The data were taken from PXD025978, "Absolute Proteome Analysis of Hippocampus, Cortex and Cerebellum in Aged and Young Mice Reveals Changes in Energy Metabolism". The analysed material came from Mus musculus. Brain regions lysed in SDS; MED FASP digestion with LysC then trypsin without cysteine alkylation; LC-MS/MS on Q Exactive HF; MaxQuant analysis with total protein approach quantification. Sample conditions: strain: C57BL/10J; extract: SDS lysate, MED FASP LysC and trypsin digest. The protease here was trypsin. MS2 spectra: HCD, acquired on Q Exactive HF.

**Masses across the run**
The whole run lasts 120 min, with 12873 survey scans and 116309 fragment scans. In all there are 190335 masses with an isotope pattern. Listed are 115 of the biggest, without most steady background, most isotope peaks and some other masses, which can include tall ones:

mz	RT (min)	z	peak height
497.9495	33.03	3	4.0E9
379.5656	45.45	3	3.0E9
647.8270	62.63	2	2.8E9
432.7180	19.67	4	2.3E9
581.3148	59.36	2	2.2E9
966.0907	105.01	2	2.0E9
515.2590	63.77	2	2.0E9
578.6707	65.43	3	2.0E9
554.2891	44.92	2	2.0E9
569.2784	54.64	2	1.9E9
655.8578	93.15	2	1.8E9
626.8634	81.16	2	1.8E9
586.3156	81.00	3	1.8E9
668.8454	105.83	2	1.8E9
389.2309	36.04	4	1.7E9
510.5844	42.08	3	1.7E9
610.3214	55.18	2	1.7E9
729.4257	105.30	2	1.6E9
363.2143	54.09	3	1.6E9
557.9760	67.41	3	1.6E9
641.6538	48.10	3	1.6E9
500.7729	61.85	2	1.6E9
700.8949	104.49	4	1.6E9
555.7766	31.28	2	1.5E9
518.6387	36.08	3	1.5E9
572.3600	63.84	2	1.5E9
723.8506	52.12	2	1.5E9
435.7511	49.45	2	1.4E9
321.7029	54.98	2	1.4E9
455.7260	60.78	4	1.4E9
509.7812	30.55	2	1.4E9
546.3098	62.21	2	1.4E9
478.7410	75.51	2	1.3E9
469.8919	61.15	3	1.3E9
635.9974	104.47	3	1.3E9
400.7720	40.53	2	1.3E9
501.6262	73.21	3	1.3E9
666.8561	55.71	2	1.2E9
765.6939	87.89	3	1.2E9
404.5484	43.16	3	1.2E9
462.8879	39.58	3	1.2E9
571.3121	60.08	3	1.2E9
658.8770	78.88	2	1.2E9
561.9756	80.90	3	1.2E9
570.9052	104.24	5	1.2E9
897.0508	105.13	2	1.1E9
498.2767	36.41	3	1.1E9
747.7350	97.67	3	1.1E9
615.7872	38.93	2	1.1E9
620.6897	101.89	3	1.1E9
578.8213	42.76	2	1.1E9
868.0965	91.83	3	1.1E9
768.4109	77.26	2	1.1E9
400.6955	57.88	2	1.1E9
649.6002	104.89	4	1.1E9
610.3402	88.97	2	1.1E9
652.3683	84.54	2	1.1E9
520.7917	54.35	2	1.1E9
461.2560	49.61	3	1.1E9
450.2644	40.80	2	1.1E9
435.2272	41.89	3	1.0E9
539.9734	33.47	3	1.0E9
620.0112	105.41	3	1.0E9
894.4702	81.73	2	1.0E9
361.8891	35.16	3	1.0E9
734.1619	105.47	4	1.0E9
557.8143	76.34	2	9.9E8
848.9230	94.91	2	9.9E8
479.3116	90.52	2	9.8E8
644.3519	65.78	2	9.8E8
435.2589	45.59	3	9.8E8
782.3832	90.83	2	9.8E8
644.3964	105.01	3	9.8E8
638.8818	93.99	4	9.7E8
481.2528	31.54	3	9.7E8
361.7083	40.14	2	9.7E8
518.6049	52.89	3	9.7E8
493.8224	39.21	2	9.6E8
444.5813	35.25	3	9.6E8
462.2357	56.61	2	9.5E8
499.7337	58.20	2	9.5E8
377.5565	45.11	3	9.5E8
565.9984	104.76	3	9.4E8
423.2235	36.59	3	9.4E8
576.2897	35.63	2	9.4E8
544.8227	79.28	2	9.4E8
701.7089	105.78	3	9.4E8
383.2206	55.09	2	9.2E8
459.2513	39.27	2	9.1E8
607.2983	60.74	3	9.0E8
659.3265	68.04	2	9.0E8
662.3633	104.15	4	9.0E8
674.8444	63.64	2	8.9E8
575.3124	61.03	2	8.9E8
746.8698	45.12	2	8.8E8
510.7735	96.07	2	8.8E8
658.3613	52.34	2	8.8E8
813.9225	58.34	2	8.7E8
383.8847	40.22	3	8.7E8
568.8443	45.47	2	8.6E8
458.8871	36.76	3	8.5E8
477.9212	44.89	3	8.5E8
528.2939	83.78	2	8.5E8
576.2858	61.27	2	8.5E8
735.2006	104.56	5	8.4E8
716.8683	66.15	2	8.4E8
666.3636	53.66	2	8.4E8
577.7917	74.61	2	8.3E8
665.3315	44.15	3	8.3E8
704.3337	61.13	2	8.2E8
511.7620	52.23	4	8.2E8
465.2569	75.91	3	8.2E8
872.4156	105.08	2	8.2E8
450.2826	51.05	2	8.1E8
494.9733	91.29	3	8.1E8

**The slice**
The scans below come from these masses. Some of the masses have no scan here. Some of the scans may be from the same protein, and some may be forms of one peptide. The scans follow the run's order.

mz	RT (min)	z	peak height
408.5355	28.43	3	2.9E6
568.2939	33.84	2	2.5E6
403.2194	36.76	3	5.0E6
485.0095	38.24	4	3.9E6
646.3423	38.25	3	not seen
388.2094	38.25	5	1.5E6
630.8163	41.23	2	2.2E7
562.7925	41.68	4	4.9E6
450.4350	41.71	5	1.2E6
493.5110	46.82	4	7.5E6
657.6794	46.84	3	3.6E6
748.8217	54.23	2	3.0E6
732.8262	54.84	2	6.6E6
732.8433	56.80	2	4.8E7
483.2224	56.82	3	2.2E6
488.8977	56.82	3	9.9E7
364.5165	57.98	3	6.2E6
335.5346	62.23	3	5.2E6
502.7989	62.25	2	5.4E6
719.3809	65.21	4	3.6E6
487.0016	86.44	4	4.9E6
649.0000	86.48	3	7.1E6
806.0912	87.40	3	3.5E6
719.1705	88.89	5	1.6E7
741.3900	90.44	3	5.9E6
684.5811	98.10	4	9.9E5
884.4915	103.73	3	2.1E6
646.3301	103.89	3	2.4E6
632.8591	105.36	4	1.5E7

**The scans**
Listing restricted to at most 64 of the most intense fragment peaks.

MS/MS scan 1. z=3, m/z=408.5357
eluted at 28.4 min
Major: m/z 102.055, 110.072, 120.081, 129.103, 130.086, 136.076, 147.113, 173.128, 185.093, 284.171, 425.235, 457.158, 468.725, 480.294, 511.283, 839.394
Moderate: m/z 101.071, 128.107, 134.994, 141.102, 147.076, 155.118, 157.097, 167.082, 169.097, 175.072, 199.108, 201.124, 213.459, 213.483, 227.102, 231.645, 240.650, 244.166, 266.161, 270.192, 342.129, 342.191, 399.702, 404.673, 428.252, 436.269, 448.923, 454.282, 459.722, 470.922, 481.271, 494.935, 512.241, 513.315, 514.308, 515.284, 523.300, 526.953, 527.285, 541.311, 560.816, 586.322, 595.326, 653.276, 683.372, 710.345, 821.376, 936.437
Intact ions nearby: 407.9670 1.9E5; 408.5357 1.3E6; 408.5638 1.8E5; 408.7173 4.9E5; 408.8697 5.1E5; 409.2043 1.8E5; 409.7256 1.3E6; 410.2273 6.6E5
Likeliest peptide: LSSPEDDPVHK - confident
Protein: Dipeptidyl peptidase 8 (Dpp8, Q80YA7)
Annotation:
y1	147.113
y2	284.171
y4	480.294
y4^2	240.650
y5	595.326
y6	710.345
y7	839.394
y8	936.437
y8^2	468.725
y9^2	512.241
b2	201.124
y1-18	129.103
y1-17	130.086
y2-18	266.161
y7-18	821.376
y8-18^2	459.722
a2	173.128
internal SS-28	147.076
internal SP-28	157.097
internal SP-18	167.082
internal SS	175.072
internal SP	185.093
internal PE-28	199.108
internal PE	227.102
internal PED	342.129
internal PEDD	457.158
internal PEDDPV	653.276
imm. E	102.055
imm. H	110.072
Looks chimeric with: RLPSSPASPSPK/3 at m/z 408.56, with y2 244.166, b2 270.192, y4 428.252, y5 515.284, b5 541.311, y6 586.322, y7 683.372

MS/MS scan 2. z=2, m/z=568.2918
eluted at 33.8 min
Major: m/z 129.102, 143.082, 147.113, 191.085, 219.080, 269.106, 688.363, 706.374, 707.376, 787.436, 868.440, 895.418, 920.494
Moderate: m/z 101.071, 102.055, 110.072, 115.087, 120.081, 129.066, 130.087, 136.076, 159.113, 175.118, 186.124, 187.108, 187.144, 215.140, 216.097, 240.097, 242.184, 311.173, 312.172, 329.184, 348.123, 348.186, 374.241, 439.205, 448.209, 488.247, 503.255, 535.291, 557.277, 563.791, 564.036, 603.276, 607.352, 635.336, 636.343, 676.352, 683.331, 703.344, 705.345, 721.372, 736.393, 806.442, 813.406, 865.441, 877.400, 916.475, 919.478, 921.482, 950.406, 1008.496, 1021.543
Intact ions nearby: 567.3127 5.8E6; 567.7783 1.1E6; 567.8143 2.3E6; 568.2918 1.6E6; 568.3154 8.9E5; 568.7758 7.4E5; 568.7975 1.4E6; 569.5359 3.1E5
Likeliest peptide: no confident match
Some peaks fit a peptide that may have been co-isolated: LTNVATSVSNK/2 at m/z 567.31, with y1 147.113, b2 215.140, b3 329.184, y3 348.186, y6 635.336, y7 706.374, y9 919.478

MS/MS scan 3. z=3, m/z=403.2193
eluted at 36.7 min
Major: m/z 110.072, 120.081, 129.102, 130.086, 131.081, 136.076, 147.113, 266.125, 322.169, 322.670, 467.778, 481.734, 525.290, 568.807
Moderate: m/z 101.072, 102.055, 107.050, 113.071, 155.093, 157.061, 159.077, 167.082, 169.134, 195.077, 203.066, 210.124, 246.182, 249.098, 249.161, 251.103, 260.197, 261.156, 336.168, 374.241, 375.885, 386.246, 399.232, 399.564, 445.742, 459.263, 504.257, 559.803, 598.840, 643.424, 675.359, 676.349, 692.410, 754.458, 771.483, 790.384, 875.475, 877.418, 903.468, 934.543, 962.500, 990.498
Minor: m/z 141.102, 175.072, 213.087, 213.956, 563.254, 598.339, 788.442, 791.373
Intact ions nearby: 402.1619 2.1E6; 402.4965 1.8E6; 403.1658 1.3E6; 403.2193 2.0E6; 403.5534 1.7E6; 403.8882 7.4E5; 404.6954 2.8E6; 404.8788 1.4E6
Likeliest peptide: ASDYQRLNLK - confident
Protein: Trans-Golgi network integral membrane protein 1 (Tgoln1, Q62313) (or a close relative)
Annotation:
y1	147.113
y2	260.197
y3	374.241
y5	643.424
y6	771.483
y6^2	386.246
y7	934.543
y7^2	467.778
y8^2	525.290
y9^2	568.807
b2	159.077
y1-18	129.102
y1-17	130.086
y6-17	754.458
y7-17^2	459.263
y9-18^2	559.803
a2	131.081
internal SD-28	175.072
internal SD	203.066
internal DYQR	563.254
imm. Q	101.072
imm. Y	136.076

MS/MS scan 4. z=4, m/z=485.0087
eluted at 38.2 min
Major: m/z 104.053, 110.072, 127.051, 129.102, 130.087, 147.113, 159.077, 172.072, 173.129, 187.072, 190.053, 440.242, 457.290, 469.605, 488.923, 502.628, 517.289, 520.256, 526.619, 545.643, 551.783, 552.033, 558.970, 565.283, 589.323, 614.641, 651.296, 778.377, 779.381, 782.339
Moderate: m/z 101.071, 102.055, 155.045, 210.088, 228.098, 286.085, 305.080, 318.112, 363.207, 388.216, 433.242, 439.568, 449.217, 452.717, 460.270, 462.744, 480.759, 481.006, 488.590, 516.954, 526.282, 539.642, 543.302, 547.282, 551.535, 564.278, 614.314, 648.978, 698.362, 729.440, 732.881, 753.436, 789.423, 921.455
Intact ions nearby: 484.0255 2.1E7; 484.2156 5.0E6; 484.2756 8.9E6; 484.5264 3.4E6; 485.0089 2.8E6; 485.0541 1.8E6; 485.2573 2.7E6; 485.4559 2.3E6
Likeliest peptide: GNMEVARIHAENAIRQK - probable
Protein: Charged multivesicular body protein 1B1 (Chmp1b1, Q99LU0)
Annotation:
y1	147.113
y6	729.440
y12^3	469.605
y13^2	753.436
y13^3	502.628
y14^3	545.643
y15^3	589.323
b2	172.072
y1-18	129.102
y1-17	130.087
b2-17	155.045
b3-17	286.085
imm. Q	101.071
imm. E	102.055
imm. M	104.053
imm. H	110.072

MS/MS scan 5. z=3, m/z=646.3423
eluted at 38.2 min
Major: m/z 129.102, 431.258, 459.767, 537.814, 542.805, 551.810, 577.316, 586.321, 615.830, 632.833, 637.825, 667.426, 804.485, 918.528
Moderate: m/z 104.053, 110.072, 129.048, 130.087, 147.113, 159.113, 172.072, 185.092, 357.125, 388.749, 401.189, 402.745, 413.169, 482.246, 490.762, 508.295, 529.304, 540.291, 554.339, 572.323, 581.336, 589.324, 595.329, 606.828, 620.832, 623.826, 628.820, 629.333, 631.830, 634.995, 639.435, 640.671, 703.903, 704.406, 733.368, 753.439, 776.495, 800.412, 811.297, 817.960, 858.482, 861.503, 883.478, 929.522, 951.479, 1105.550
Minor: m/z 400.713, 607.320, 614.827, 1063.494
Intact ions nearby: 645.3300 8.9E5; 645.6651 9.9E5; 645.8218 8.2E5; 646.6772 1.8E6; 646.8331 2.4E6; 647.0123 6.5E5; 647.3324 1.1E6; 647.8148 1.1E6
The same neutral mass as scan 4, in a different charge state and at about the same time. Recurring here: scan 4's b2, y1, y13^2 and y15^3.
Likeliest peptide: GNMEVARIHAENAIRQK - probable
Protein: Charged multivesicular body protein 1B1 (Chmp1b1, Q99LU0)
Annotation:
y1	147.113
y7	858.482
y8	929.522
y12^2	703.903
y13^2	753.439
y14^2	817.960
y15^2	883.478
y15^3	589.324
b2	172.072
y1-18	129.102
y1-17	130.087
p-17^3	640.671
imm. M	104.053
imm. H	110.072
y12^2 isotope	704.406

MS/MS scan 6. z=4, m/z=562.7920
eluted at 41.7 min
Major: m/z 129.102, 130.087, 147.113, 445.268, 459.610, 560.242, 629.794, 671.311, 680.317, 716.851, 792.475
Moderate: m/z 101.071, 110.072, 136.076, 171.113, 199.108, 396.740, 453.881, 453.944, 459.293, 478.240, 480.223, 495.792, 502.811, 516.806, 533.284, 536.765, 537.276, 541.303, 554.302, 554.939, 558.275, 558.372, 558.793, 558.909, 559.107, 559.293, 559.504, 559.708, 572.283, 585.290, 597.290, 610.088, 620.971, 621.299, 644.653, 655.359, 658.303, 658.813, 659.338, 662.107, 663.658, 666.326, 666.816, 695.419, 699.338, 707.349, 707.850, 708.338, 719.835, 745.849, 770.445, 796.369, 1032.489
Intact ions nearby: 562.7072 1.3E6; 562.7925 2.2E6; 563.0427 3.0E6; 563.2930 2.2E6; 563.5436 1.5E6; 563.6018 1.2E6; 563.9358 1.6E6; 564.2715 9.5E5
Likeliest peptide: RGGSSDDRQIADTPPHVAAGLK - confident
Protein: Splicing factor 45 (Rbm17, Q8JZX4)
Annotation:
y1	147.113
y5	459.293
y7	695.419
y8	792.475
y8^2	396.740
y9^2	445.268
y10^2	495.792
b6	560.242
b9^2	480.223
b10^2	536.765
b11^2	572.283
b12^2	629.794
b13^2	680.317
b13^3	453.881
b17^3	597.290
b18^3	620.971
b19^3	644.653
b20^3	663.658
y1-18	129.102
y1-17	130.087
b13-18^2	671.311
b14-18^2	719.835
internal VA	171.113
internal TP	199.108
internal PHVAAG	533.284
imm. Q	101.071
imm. H	110.072

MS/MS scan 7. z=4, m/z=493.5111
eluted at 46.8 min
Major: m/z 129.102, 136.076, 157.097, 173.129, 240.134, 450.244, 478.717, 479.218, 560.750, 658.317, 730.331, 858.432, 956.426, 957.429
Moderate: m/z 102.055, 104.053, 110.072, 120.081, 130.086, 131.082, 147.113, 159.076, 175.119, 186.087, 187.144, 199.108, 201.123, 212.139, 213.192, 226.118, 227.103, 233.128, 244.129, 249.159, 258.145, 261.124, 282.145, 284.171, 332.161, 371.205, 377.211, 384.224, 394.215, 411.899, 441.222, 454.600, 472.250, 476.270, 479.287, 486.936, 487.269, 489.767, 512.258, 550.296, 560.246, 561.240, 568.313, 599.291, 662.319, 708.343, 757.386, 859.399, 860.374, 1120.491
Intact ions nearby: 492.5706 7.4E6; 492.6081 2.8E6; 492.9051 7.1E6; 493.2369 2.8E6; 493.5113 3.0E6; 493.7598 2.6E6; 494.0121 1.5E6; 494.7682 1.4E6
Likeliest peptide: GTKPPSPYATITVGETSHK - confident
Protein: Extended synaptotagmin-1 (Esyt1, Q3U7R1)
Annotation:
y1	147.113
y2	284.171
y3	371.205
y4	472.250
y6	658.317
y7	757.386
y8	858.432
b2	159.076
b4	384.224
b6	568.313
y1-18	129.102
y1-17	130.086
b6-18	550.296
b9-18^2	441.222
a2	131.082
internal TVG-18	240.134
internal TVG	258.145
internal PPS	282.145
internal PYA	332.161
imm. E	102.055
imm. H	110.072
imm. Y	136.076

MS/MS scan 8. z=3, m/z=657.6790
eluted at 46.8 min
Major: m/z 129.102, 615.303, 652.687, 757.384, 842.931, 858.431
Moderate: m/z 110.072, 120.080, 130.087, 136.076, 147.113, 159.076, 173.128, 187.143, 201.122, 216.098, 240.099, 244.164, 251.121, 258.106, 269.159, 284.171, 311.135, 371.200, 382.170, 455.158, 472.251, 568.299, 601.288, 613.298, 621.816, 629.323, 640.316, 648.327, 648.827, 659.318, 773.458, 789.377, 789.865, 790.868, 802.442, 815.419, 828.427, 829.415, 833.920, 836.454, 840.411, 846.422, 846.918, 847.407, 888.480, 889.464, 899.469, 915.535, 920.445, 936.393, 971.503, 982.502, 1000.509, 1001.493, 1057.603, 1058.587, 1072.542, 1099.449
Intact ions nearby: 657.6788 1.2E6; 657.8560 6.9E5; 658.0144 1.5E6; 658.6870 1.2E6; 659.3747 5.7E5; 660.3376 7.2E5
The same neutral mass as scan 7, at another charge and at about the same time. The peaks in common include scan 7's b2, b6, y1, y2, y3, y4, y7 and y8.
Likeliest peptide: GTKPPSPYATITVGETSHK - confident
Protein: Extended synaptotagmin-1 (Esyt1, Q3U7R1)
Annotation:
y1	147.113
y2	284.171
y3	371.200
y4	472.251
y5	601.288
y7	757.384
y8	858.431
y9	971.503
y16^2	842.931
b2	159.076
b6	568.299
b8	828.427
b9	899.469
b10	1000.509
y1-18	129.102
y1-17	130.087
y6-18	640.316
y8-18	840.411
y16-18^2	833.920
b3-18	269.159
b7-17	648.327
b10-18	982.502
internal PPSPYA	613.298
imm. H	110.072
imm. Y	136.076

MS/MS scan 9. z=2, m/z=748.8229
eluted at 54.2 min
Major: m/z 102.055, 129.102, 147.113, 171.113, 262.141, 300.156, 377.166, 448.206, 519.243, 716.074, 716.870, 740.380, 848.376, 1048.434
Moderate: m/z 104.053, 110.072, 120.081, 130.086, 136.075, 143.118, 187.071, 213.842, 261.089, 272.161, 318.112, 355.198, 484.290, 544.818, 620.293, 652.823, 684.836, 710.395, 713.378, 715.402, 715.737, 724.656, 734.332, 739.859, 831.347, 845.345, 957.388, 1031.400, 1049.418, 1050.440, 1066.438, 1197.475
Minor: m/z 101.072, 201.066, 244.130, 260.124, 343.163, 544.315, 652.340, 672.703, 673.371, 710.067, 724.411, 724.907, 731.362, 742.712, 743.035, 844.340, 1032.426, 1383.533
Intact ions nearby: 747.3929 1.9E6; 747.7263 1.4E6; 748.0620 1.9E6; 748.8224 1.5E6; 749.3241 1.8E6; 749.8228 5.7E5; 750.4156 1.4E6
Likeliest peptide: LGEMW(+31.99)NNTAADDK - probable
Protein: High mobility group protein B1 (Hmgb1, P63158)
Annotation:
y1	147.113
y2	262.141
y3	377.166
y4	448.206
y5	519.243
y6	620.293
y7	734.332
y8	848.376
y9	1066.438
y10	1197.475
y12	1383.533
b2	171.113
b3	300.156
b9	1049.418
y1-18	129.102
y1-17	130.086
y2-18	244.130
y8-17	831.347
y9-18	1048.434
b9-17	1032.426
a2	143.118
a3	272.161
internal GE	187.071
internal EM	261.089
internal GEM	318.112
imm. E	102.055
imm. M	104.053

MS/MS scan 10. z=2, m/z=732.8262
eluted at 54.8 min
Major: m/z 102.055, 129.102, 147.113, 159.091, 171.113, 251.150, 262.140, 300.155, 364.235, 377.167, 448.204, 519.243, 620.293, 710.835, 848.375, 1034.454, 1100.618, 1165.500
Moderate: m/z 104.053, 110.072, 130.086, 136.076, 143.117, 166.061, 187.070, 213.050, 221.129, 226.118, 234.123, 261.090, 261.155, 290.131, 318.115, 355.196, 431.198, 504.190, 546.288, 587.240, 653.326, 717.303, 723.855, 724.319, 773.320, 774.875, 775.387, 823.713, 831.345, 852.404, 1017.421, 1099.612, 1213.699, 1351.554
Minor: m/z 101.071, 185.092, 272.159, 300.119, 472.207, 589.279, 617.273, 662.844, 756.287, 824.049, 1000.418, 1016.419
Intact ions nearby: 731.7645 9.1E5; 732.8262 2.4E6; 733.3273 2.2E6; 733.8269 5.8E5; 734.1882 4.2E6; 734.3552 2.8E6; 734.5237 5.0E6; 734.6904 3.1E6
Compared with scan 9, the neutral mass is about 31.99 Da lighter. The peaks in common include that scan's b3, y1, y2, y3, y4, y5, y6 and y8. Moved by the same mass: that scan's y9 to 1034.454, y10 to 1165.500, y12 to 1351.554.
Likeliest peptide: LGEMWNNTAADDK - confident
Protein: High mobility group protein B1 (Hmgb1, P63158)
Annotation:
y1	147.113
y2	262.140
y3	377.167
y4	448.204
y5	519.243
y6	620.293
y8	848.375
y9	1034.454
y10	1165.500
y12	1351.554
b2	171.113
b3	300.155
b4	431.198
b5	617.273
y1-18	129.102
y1-17	130.086
y7-17	717.303
y8-17	831.345
y9-17	1017.421
b9-17	1000.418
a2	143.117
a3	272.159
a5	589.279
internal GE	187.070
internal EM	261.090
internal GEMW	504.190
imm. E	102.055
imm. M	104.053
imm. W	159.091

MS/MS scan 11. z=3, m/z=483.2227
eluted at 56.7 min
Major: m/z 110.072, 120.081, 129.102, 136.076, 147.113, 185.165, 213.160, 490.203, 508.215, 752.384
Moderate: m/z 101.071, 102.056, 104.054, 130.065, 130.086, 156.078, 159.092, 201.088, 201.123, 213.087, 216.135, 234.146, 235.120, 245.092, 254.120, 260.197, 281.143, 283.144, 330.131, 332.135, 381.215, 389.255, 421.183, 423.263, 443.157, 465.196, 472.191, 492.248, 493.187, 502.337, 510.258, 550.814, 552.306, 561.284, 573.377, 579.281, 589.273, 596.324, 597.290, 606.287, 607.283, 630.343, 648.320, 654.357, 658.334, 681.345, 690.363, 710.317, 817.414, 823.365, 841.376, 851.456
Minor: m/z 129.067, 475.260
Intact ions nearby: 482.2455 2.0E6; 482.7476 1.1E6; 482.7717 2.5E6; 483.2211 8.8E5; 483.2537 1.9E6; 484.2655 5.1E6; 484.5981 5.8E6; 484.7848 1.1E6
Likeliest peptide: HPDASVN(-17.03)FSEFSK - likely
Protein: High mobility group protein B1 (Hmgb1, P63158), if the peptide is right
Annotation:
y1	147.113
y2	234.146
y3	381.215
y4	510.258
y5	597.290
y7	841.376
b2	235.120
b4	421.183
b5	508.215
b6	607.283
y1-18	129.102
y1-17	130.086
y2-18	216.135
y4-18	492.248
y5-18	579.281
y7-18	823.365
b3-18	332.135
b5-18	490.203
b6-18	589.273
imm. E	102.056
imm. H	110.072
imm. F	120.081

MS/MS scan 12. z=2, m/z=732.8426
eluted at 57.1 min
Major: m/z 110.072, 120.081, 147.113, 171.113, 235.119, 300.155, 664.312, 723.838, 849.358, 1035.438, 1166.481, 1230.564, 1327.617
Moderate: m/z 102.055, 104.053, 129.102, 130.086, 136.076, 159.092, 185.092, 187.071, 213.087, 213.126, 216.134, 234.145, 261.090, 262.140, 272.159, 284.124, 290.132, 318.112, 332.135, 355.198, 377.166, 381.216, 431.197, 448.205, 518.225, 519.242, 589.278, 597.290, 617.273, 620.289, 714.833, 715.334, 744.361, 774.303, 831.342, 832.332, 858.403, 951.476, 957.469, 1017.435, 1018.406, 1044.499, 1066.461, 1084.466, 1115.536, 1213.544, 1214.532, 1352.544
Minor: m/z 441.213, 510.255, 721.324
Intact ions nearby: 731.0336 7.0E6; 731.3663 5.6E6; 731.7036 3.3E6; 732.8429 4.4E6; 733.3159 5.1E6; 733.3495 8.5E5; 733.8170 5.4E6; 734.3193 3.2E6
Likeliest peptide: HPDASVNFSEFSK - confident
Protein: High mobility group protein B1 (Hmgb1, P63158)
Annotation:
y1	147.113
y2	234.145
y3	381.216
y4	510.255
y5	597.290
y6	744.361
y7	858.403
y8	957.469
y9	1044.499
y10	1115.536
y11	1230.564
y12	1327.617
y12^2	664.312
b2	235.119
b7	721.324
b10	1084.466
y1-18	129.102
y1-17	130.086
y2-18	216.134
b3-18	332.135
b6-18	589.278
b10-18	1066.461
p-18^2	723.838
internal PD-28	185.092
internal DA	187.071
internal PD	213.087
internal PDA	284.124
imm. E	102.055
imm. H	110.072
imm. F	120.081

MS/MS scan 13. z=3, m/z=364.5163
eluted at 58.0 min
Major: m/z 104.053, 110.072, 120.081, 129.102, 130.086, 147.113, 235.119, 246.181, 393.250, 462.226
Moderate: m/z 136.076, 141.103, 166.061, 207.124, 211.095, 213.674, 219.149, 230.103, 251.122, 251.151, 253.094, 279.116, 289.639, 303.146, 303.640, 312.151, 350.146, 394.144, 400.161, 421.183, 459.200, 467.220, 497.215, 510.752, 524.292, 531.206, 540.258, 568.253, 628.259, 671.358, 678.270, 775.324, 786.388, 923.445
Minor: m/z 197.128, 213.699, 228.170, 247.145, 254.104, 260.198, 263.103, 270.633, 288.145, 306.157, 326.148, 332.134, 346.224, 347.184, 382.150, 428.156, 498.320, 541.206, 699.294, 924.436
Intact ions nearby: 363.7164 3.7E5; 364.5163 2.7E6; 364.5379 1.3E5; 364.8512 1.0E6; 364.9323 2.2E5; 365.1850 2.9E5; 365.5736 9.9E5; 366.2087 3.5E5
Likeliest peptide: APHDFMFVK - confident
Protein: Dipeptidyl peptidase 8 (Dpp8, Q80YA7)
Annotation:
y1	147.113
y2	246.181
y3	393.250
y3^2	197.128
y4	524.292
y5	671.358
y6	786.388
y7	923.445
y7^2	462.226
y8^2	510.752
b3	306.157
b4	421.183
b4^2	211.095
b5	568.253
b6	699.294
b6^2	350.146
y1-18	129.102
y1-17	130.086
y2-18	228.170
b3-18	288.145
a2	141.103
a5	540.258
internal PH-28	207.124
internal FV-28	219.149
internal PH	235.119
internal FV	247.145
internal FM-28	251.122
internal HD	253.094
internal DF	263.103
internal FM	279.116
internal DFM	394.144
internal HDF	400.161
internal PHDF	497.215
internal HDFM	531.206
internal PHDFM	628.259
internal PHDFMF	775.324
imm. M	104.053
imm. H	110.072
imm. F	120.081

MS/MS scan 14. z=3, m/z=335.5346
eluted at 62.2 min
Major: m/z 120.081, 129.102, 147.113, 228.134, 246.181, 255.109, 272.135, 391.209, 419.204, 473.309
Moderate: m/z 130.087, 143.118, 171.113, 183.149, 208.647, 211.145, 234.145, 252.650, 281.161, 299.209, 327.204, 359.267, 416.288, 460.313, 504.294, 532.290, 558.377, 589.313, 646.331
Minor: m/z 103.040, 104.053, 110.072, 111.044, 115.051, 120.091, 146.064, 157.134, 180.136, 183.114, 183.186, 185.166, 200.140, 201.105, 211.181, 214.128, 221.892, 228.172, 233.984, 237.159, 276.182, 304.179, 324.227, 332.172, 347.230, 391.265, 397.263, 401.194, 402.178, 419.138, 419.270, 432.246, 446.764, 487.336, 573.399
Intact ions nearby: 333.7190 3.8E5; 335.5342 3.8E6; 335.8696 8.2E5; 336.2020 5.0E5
Likeliest peptide: DRFLGGLVK - confident
Protein: Extended synaptotagmin-1 (Esyt1, Q3U7R1)
Annotation:
y1	147.113
y2	246.181
y3	359.267
y3^2	180.136
y4	416.288
y4^2	208.647
y5	473.309
y5^2	237.159
b2	272.135
b3	419.204
b4	532.290
b5	589.313
b6	646.331
y1-18	129.102
y1-17	130.087
y2-18	228.172
b2-17	255.109
b3-18	401.194
b3-17	402.178
a3	391.209
a4	504.294
internal GG	115.051
internal LG-28	143.118
internal LG	171.113
internal LGG	228.134
internal RF-28	276.182
internal RF	304.179
internal GGLV	327.204
imm. F	120.081

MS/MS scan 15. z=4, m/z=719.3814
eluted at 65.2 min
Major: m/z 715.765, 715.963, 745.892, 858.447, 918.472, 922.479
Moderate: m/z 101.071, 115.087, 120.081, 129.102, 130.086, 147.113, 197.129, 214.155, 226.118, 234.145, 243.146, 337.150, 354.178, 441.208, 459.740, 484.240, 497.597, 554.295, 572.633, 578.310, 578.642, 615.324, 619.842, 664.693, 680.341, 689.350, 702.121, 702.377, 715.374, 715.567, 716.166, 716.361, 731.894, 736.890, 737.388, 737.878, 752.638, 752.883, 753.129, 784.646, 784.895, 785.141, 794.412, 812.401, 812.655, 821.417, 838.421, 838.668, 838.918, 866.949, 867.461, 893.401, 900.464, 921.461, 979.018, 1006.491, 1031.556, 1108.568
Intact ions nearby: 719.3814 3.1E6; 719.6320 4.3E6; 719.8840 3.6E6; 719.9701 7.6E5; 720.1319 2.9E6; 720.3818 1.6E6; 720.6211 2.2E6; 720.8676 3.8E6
Likeliest peptide: KPEEPRFSHPTALPQQLPSQQLMSK - confident
Protein: La-related protein 1 (Larp1, Q6ZQ58)
Annotation:
y1	147.113
y2	234.145
y7	821.417
y8	918.472
y8^2	459.740
y9	1031.556
b4	484.240
b6	737.388
b12^2	689.350
b13^2	745.892
b13^3	497.597
b14^2	794.412
b15^2	858.447
b15^3	572.633
b16^2	922.479
b16^3	615.324
b17^2	979.018
y1-18	129.102
y1-17	130.086
y8-18	900.464
b12-18^2	680.341
b13-18^2	736.890
internal PQ	226.118
internal PQQ	354.178
internal PSQQ	441.208
internal PSQQL	554.295
imm. Q	101.071
imm. F	120.081

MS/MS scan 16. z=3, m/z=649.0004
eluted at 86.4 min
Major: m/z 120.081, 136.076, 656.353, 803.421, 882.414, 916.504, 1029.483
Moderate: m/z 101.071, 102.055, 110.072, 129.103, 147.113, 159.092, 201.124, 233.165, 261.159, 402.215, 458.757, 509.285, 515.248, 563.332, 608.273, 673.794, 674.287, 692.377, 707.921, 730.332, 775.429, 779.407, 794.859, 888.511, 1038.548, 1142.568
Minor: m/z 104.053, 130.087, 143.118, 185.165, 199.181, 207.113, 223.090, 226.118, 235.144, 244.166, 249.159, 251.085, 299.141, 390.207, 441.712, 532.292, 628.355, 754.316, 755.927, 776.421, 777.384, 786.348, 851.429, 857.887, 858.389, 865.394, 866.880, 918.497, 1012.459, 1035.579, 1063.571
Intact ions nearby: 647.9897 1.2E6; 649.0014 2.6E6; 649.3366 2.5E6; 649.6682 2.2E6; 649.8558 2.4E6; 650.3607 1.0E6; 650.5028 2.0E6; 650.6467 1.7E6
Likeliest peptide: RPPSAFFLFCSEYRPK - confident
Protein: High mobility group protein B1 (Hmgb1, P63158)
Annotation:
y1	147.113
y2	244.166
y4	563.332
y5	692.377
y6	779.407
y6^2	390.207
y7	882.414
y7^2	441.712
y8	1029.483
y8^2	515.248
y9	1142.568
b5	509.285
b6	656.353
b7	803.421
b7^2	402.215
b8	916.504
b8^2	458.757
b9	1063.571
b9^2	532.292
y1-18	129.103
y1-17	130.087
y7-17	865.394
y8-17	1012.459
a6	628.355
a7	775.429
a8	888.511
a9	1035.579
internal FC-28	223.090
internal FL-28	233.165
internal FC	251.085
internal FL	261.159
imm. E	102.055
imm. F	120.081
imm. Y	136.076

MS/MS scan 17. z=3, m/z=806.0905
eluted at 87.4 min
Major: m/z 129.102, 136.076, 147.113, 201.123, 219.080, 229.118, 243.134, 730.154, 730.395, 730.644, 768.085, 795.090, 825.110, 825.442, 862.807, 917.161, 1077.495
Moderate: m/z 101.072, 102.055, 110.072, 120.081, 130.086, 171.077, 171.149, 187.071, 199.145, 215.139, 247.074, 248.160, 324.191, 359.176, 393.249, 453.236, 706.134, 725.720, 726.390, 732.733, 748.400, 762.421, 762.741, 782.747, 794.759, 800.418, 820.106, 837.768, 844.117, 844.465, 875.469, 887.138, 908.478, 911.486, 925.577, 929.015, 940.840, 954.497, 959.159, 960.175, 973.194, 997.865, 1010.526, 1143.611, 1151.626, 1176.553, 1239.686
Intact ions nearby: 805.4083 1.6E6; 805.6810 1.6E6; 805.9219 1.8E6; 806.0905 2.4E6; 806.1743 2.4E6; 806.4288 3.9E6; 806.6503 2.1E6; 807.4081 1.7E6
Likeliest peptide: VVLLRNMVGAGEVDEDLEVETK as its M+1 isotope - probable
Protein: Splicing factor 45 (Rbm17, Q8JZX4)
Annotation:
y1	147.113
y2	248.160
y9	1077.495
y10	1176.553
b2	199.145
b8	925.577
b12	1239.686
y1-18	129.102
y1-17	130.086
a2	171.149
imm. E	102.055

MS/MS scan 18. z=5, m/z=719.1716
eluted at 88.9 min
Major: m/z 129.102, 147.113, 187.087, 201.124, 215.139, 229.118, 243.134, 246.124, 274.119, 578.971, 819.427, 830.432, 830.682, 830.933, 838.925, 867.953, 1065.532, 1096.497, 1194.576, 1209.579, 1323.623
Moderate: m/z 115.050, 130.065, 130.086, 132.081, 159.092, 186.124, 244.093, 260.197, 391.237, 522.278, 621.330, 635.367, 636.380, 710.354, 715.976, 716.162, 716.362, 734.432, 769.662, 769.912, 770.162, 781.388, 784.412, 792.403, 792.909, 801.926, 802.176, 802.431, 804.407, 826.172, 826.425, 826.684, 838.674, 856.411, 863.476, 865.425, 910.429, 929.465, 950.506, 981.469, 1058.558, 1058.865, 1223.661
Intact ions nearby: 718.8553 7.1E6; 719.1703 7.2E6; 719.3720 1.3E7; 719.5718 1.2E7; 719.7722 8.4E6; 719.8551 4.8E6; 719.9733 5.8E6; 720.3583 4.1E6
Likeliest peptide: no peptide assigned
Some peaks fit a peptide that may have been co-isolated: IEEDSEVLMMIK/2 at m/z 718.85, with y1 147.113, b2 243.134, y2 260.197, y3 391.237, y4 522.278, y6 734.432, y7 863.476, y8 950.506, y9 1065.532, y10 1194.576, y11 1323.623

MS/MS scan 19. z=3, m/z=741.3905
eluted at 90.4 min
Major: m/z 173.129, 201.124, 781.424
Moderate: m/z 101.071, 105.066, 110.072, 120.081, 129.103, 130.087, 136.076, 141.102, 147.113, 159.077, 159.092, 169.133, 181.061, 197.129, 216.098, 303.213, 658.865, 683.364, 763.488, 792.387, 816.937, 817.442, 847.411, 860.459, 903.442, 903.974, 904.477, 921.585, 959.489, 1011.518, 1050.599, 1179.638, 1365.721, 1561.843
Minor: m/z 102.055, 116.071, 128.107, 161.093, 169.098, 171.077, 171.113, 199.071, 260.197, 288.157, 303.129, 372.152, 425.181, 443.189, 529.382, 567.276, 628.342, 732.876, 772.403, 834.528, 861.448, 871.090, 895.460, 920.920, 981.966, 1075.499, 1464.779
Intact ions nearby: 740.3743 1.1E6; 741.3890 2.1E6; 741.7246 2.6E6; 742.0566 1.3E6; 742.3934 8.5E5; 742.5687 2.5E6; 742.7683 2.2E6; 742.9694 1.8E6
Likeliest peptide: TVSQSSAPVWEESASFLIRK - confident
Protein: Extended synaptotagmin-1 (Esyt1, Q3U7R1)
Annotation:
y1	147.113
y2	303.213
y4	529.382
y6	763.488
y7	834.528
y9	1050.599
y10	1179.638
y11	1365.721
y11^2	683.364
y12	1464.779
y13	1561.843
y13^2	781.424
y14^2	816.937
y15^2	860.459
y16^2	903.974
y18^2	1011.518
b2	201.124
b3	288.157
y1-18	129.103
y1-17	130.087
y16-17^2	895.460
y17-17^2	959.489
a2	173.129
internal AP-28	141.102
internal SA	159.077
internal AP	169.098
internal PV-28	169.133
internal PV	197.129
internal SQ	216.098
internal SQS	303.129
imm. Q	101.071
imm. E	102.055
imm. F	120.081
imm. W	159.092
y14^2 isotope	817.442
y16^2 isotope	904.477

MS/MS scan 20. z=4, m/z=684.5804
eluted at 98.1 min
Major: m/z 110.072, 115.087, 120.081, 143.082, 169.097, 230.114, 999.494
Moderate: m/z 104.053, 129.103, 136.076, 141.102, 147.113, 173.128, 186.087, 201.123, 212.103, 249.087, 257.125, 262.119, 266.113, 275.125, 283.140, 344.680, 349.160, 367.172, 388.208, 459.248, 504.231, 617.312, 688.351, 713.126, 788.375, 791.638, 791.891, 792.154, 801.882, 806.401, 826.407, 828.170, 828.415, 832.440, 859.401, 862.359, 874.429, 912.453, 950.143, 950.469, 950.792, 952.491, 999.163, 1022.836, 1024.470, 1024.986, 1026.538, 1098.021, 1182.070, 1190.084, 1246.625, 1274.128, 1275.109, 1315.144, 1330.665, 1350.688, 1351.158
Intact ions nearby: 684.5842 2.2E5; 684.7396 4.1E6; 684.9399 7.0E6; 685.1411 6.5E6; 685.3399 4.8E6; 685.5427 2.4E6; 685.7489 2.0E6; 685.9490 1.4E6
Likeliest peptide: unidentified

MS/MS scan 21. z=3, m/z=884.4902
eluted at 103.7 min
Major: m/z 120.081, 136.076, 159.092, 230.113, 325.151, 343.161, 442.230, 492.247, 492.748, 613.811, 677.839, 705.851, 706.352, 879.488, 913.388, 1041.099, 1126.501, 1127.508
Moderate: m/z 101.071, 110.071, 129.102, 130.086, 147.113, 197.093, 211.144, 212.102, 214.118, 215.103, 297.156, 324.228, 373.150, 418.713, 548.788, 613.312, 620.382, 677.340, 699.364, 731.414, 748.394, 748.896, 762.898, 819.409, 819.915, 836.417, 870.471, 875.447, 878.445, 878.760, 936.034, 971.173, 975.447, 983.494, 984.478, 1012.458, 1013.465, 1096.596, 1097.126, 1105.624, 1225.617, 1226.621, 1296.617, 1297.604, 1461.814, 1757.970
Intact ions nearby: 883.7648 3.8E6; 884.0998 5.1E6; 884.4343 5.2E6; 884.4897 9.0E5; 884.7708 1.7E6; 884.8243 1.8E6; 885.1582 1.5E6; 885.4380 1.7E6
Likeliest peptide: (+42.01)-ATQVEPLLPAGAPLLQAEEHGLARK - probable
Protein: La-related protein 1 (Larp1, Q6ZQ58)
Annotation:
y1	147.113
y13	1461.814
y13^2	731.414
y17	1757.970
y17^2	879.488
y18^2	936.034
y20^2	1041.099
y21^2	1105.624
b2	215.103
b3	343.161
b4	442.230
y1-18	129.102
y1-17	130.086
b2-18	197.093
b3-18	325.151
internal PAGA	297.156
internal PLL	324.228
imm. Q	101.071
imm. H	110.071

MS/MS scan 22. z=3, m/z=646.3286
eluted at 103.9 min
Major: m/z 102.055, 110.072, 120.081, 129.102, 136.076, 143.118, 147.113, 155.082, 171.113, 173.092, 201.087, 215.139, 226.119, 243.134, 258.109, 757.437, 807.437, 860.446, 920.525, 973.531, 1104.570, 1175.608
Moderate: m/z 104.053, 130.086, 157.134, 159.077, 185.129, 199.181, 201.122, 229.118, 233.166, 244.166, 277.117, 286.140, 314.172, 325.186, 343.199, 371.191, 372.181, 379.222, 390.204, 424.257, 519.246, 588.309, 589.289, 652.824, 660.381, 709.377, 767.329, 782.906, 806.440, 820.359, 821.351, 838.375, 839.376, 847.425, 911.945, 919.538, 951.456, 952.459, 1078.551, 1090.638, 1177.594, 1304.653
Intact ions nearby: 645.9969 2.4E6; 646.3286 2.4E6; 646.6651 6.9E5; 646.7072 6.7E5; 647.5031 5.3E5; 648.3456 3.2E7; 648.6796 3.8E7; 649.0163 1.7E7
Likeliest peptide: IEEFLEAMLCPPRYPK as its M+1 isotope - confident
Protein: Chloride intracellular channel protein 1 (Clic1, Q9Z1Q5)
Annotation:
y1	147.113
y2	244.166
y5	660.381
y6	757.437
y6^2	379.222
y7	860.446
y8	973.531
y9	1104.570
y10	1175.608
y10^2	588.309
y11	1304.653
y11^2	652.824
y12^2	709.377
y13^2	782.906
y14^2	847.425
y15^2	911.945
b2	243.134
b3	372.181
b4	519.246
y1-18	129.102
y1-17	130.086
y3-17	390.204
a2	215.139
internal EA-28	173.092
internal EA	201.087
internal EF	277.117
internal LEA	314.172
imm. E	102.055
imm. M	104.053
imm. F	120.081
imm. Y	136.076

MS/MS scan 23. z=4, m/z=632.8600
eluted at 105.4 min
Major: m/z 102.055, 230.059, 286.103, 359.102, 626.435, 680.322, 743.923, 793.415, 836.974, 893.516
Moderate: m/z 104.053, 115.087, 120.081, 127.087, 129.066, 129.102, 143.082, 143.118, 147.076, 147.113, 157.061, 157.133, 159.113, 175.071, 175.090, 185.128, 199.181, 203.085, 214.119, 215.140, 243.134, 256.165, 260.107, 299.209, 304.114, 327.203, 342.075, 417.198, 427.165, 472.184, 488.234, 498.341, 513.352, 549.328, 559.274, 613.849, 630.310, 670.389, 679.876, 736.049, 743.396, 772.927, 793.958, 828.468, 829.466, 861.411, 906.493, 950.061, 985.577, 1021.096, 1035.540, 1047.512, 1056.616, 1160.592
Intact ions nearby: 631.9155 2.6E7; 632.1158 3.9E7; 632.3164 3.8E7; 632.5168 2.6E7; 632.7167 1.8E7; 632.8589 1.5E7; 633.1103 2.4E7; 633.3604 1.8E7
Likeliest peptide: SSELAAALLSVFLERAEDLPLRK - confident
Protein: Extended synaptotagmin-1 (Esyt1, Q3U7R1)
Annotation:
y1	147.113
y4	513.352
y5	626.435
y9^2	549.328
y10^2	613.849
y11^2	670.389
y12^2	743.923
y14^2	836.974
y15^2	893.516
y16^2	950.061
y17^2	985.577
y18^2	1021.096
y19^2	1056.616
b2	175.071
b3	304.114
b4	417.198
b5	488.234
b6	559.274
b7	630.310
b8	743.396
y1-18	129.102
y14-17^2	828.468
b2-18	157.061
b3-18	286.103
a2	147.076
internal AA-28	115.087
internal AA	143.082
internal LA-28	157.133
internal LA	185.128
internal AAA	214.119
internal EL-28	215.140
internal EL	243.134
internal LAA	256.165
internal LAAA	327.203
imm. E	102.055
imm. F	120.081

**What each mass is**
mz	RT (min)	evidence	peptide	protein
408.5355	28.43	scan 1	LSSPEDDPVHK	Dpp8
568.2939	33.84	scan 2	unknown	-
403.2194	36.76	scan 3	ASDYQRLNLK	Tgoln1 (or a close relative)
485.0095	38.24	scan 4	GNMEVARIHAENAIRQK	Chmp1b1
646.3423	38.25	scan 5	GNMEVARIHAENAIRQK	Chmp1b1
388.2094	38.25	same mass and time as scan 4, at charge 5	GNMEVARIHAENAIRQK	Chmp1b1
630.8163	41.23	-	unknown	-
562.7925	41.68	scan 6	RGGSSDDRQIADTPPHVAAGLK	Rbm17
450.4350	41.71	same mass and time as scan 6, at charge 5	RGGSSDDRQIADTPPHVAAGLK	Rbm17
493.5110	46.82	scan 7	GTKPPSPYATITVGETSHK	Esyt1
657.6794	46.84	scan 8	GTKPPSPYATITVGETSHK	Esyt1
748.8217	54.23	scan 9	LGEMW(+31.99)NNTAADDK	Hmgb1
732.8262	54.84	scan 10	LGEMWNNTAADDK	Hmgb1
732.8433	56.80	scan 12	HPDASVNFSEFSK	Hmgb1
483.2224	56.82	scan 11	HPDASVN(-17.03)FSEFSK (uncertain)	Hmgb1, if the peptide is right
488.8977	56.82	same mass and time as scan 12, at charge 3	HPDASVNFSEFSK	Hmgb1
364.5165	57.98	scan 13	APHDFMFVK	Dpp8
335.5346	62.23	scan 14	DRFLGGLVK	Esyt1
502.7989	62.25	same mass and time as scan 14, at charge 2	DRFLGGLVK	Esyt1
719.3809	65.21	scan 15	KPEEPRFSHPTALPQQLPSQQLMSK	Larp1
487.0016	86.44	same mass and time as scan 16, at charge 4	RPPSAFFLFCSEYRPK	Hmgb1
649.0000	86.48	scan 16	RPPSAFFLFCSEYRPK	Hmgb1
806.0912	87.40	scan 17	VVLLRNMVGAGEVDEDLEVETK as its M+1 isotope	Rbm17
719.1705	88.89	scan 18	unknown	-
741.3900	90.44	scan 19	TVSQSSAPVWEESASFLIRK	Esyt1
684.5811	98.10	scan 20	unknown	-
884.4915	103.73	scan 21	(+42.01)-ATQVEPLLPAGAPLLQAEEHGLARK	Larp1
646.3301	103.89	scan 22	IEEFLEAMLCPPRYPK as its M+1 isotope	Clic1
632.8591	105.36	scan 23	SSELAAALLSVFLERAEDLPLRK	Esyt1

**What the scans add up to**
- Scans 1 and 13: 2 peptides of Dipeptidyl peptidase 8 (Dpp8, Q80YA7). These scans cover residues 73-81 and 596-606 of its 892 residues.
- Scans 6 and 17: 2 peptides of Splicing factor 45 (Rbm17, Q8JZX4). These scans cover residues 59-80 and 310-331 of its 405 residues.
- Scans 7, 8, 14, 19 and 23: 4 peptides of Extended synaptotagmin-1 (Esyt1, Q3U7R1). These scans cover residues 650-658, 779-820 and 823-842 of its 1092 residues.
- Scans 9, 10, 12 and 16: 3 peptides of High mobility group protein B1 (Hmgb1, P63158). These scans cover residues 31-43, 97-112 and 129-141 of its 215 residues. Scan 11 may belong here too.
- Scans 15 and 21: 2 peptides of La-related protein 1 (Larp1, Q6ZQ58). These scans cover residues 2-26 and 550-574 of its 1072 residues.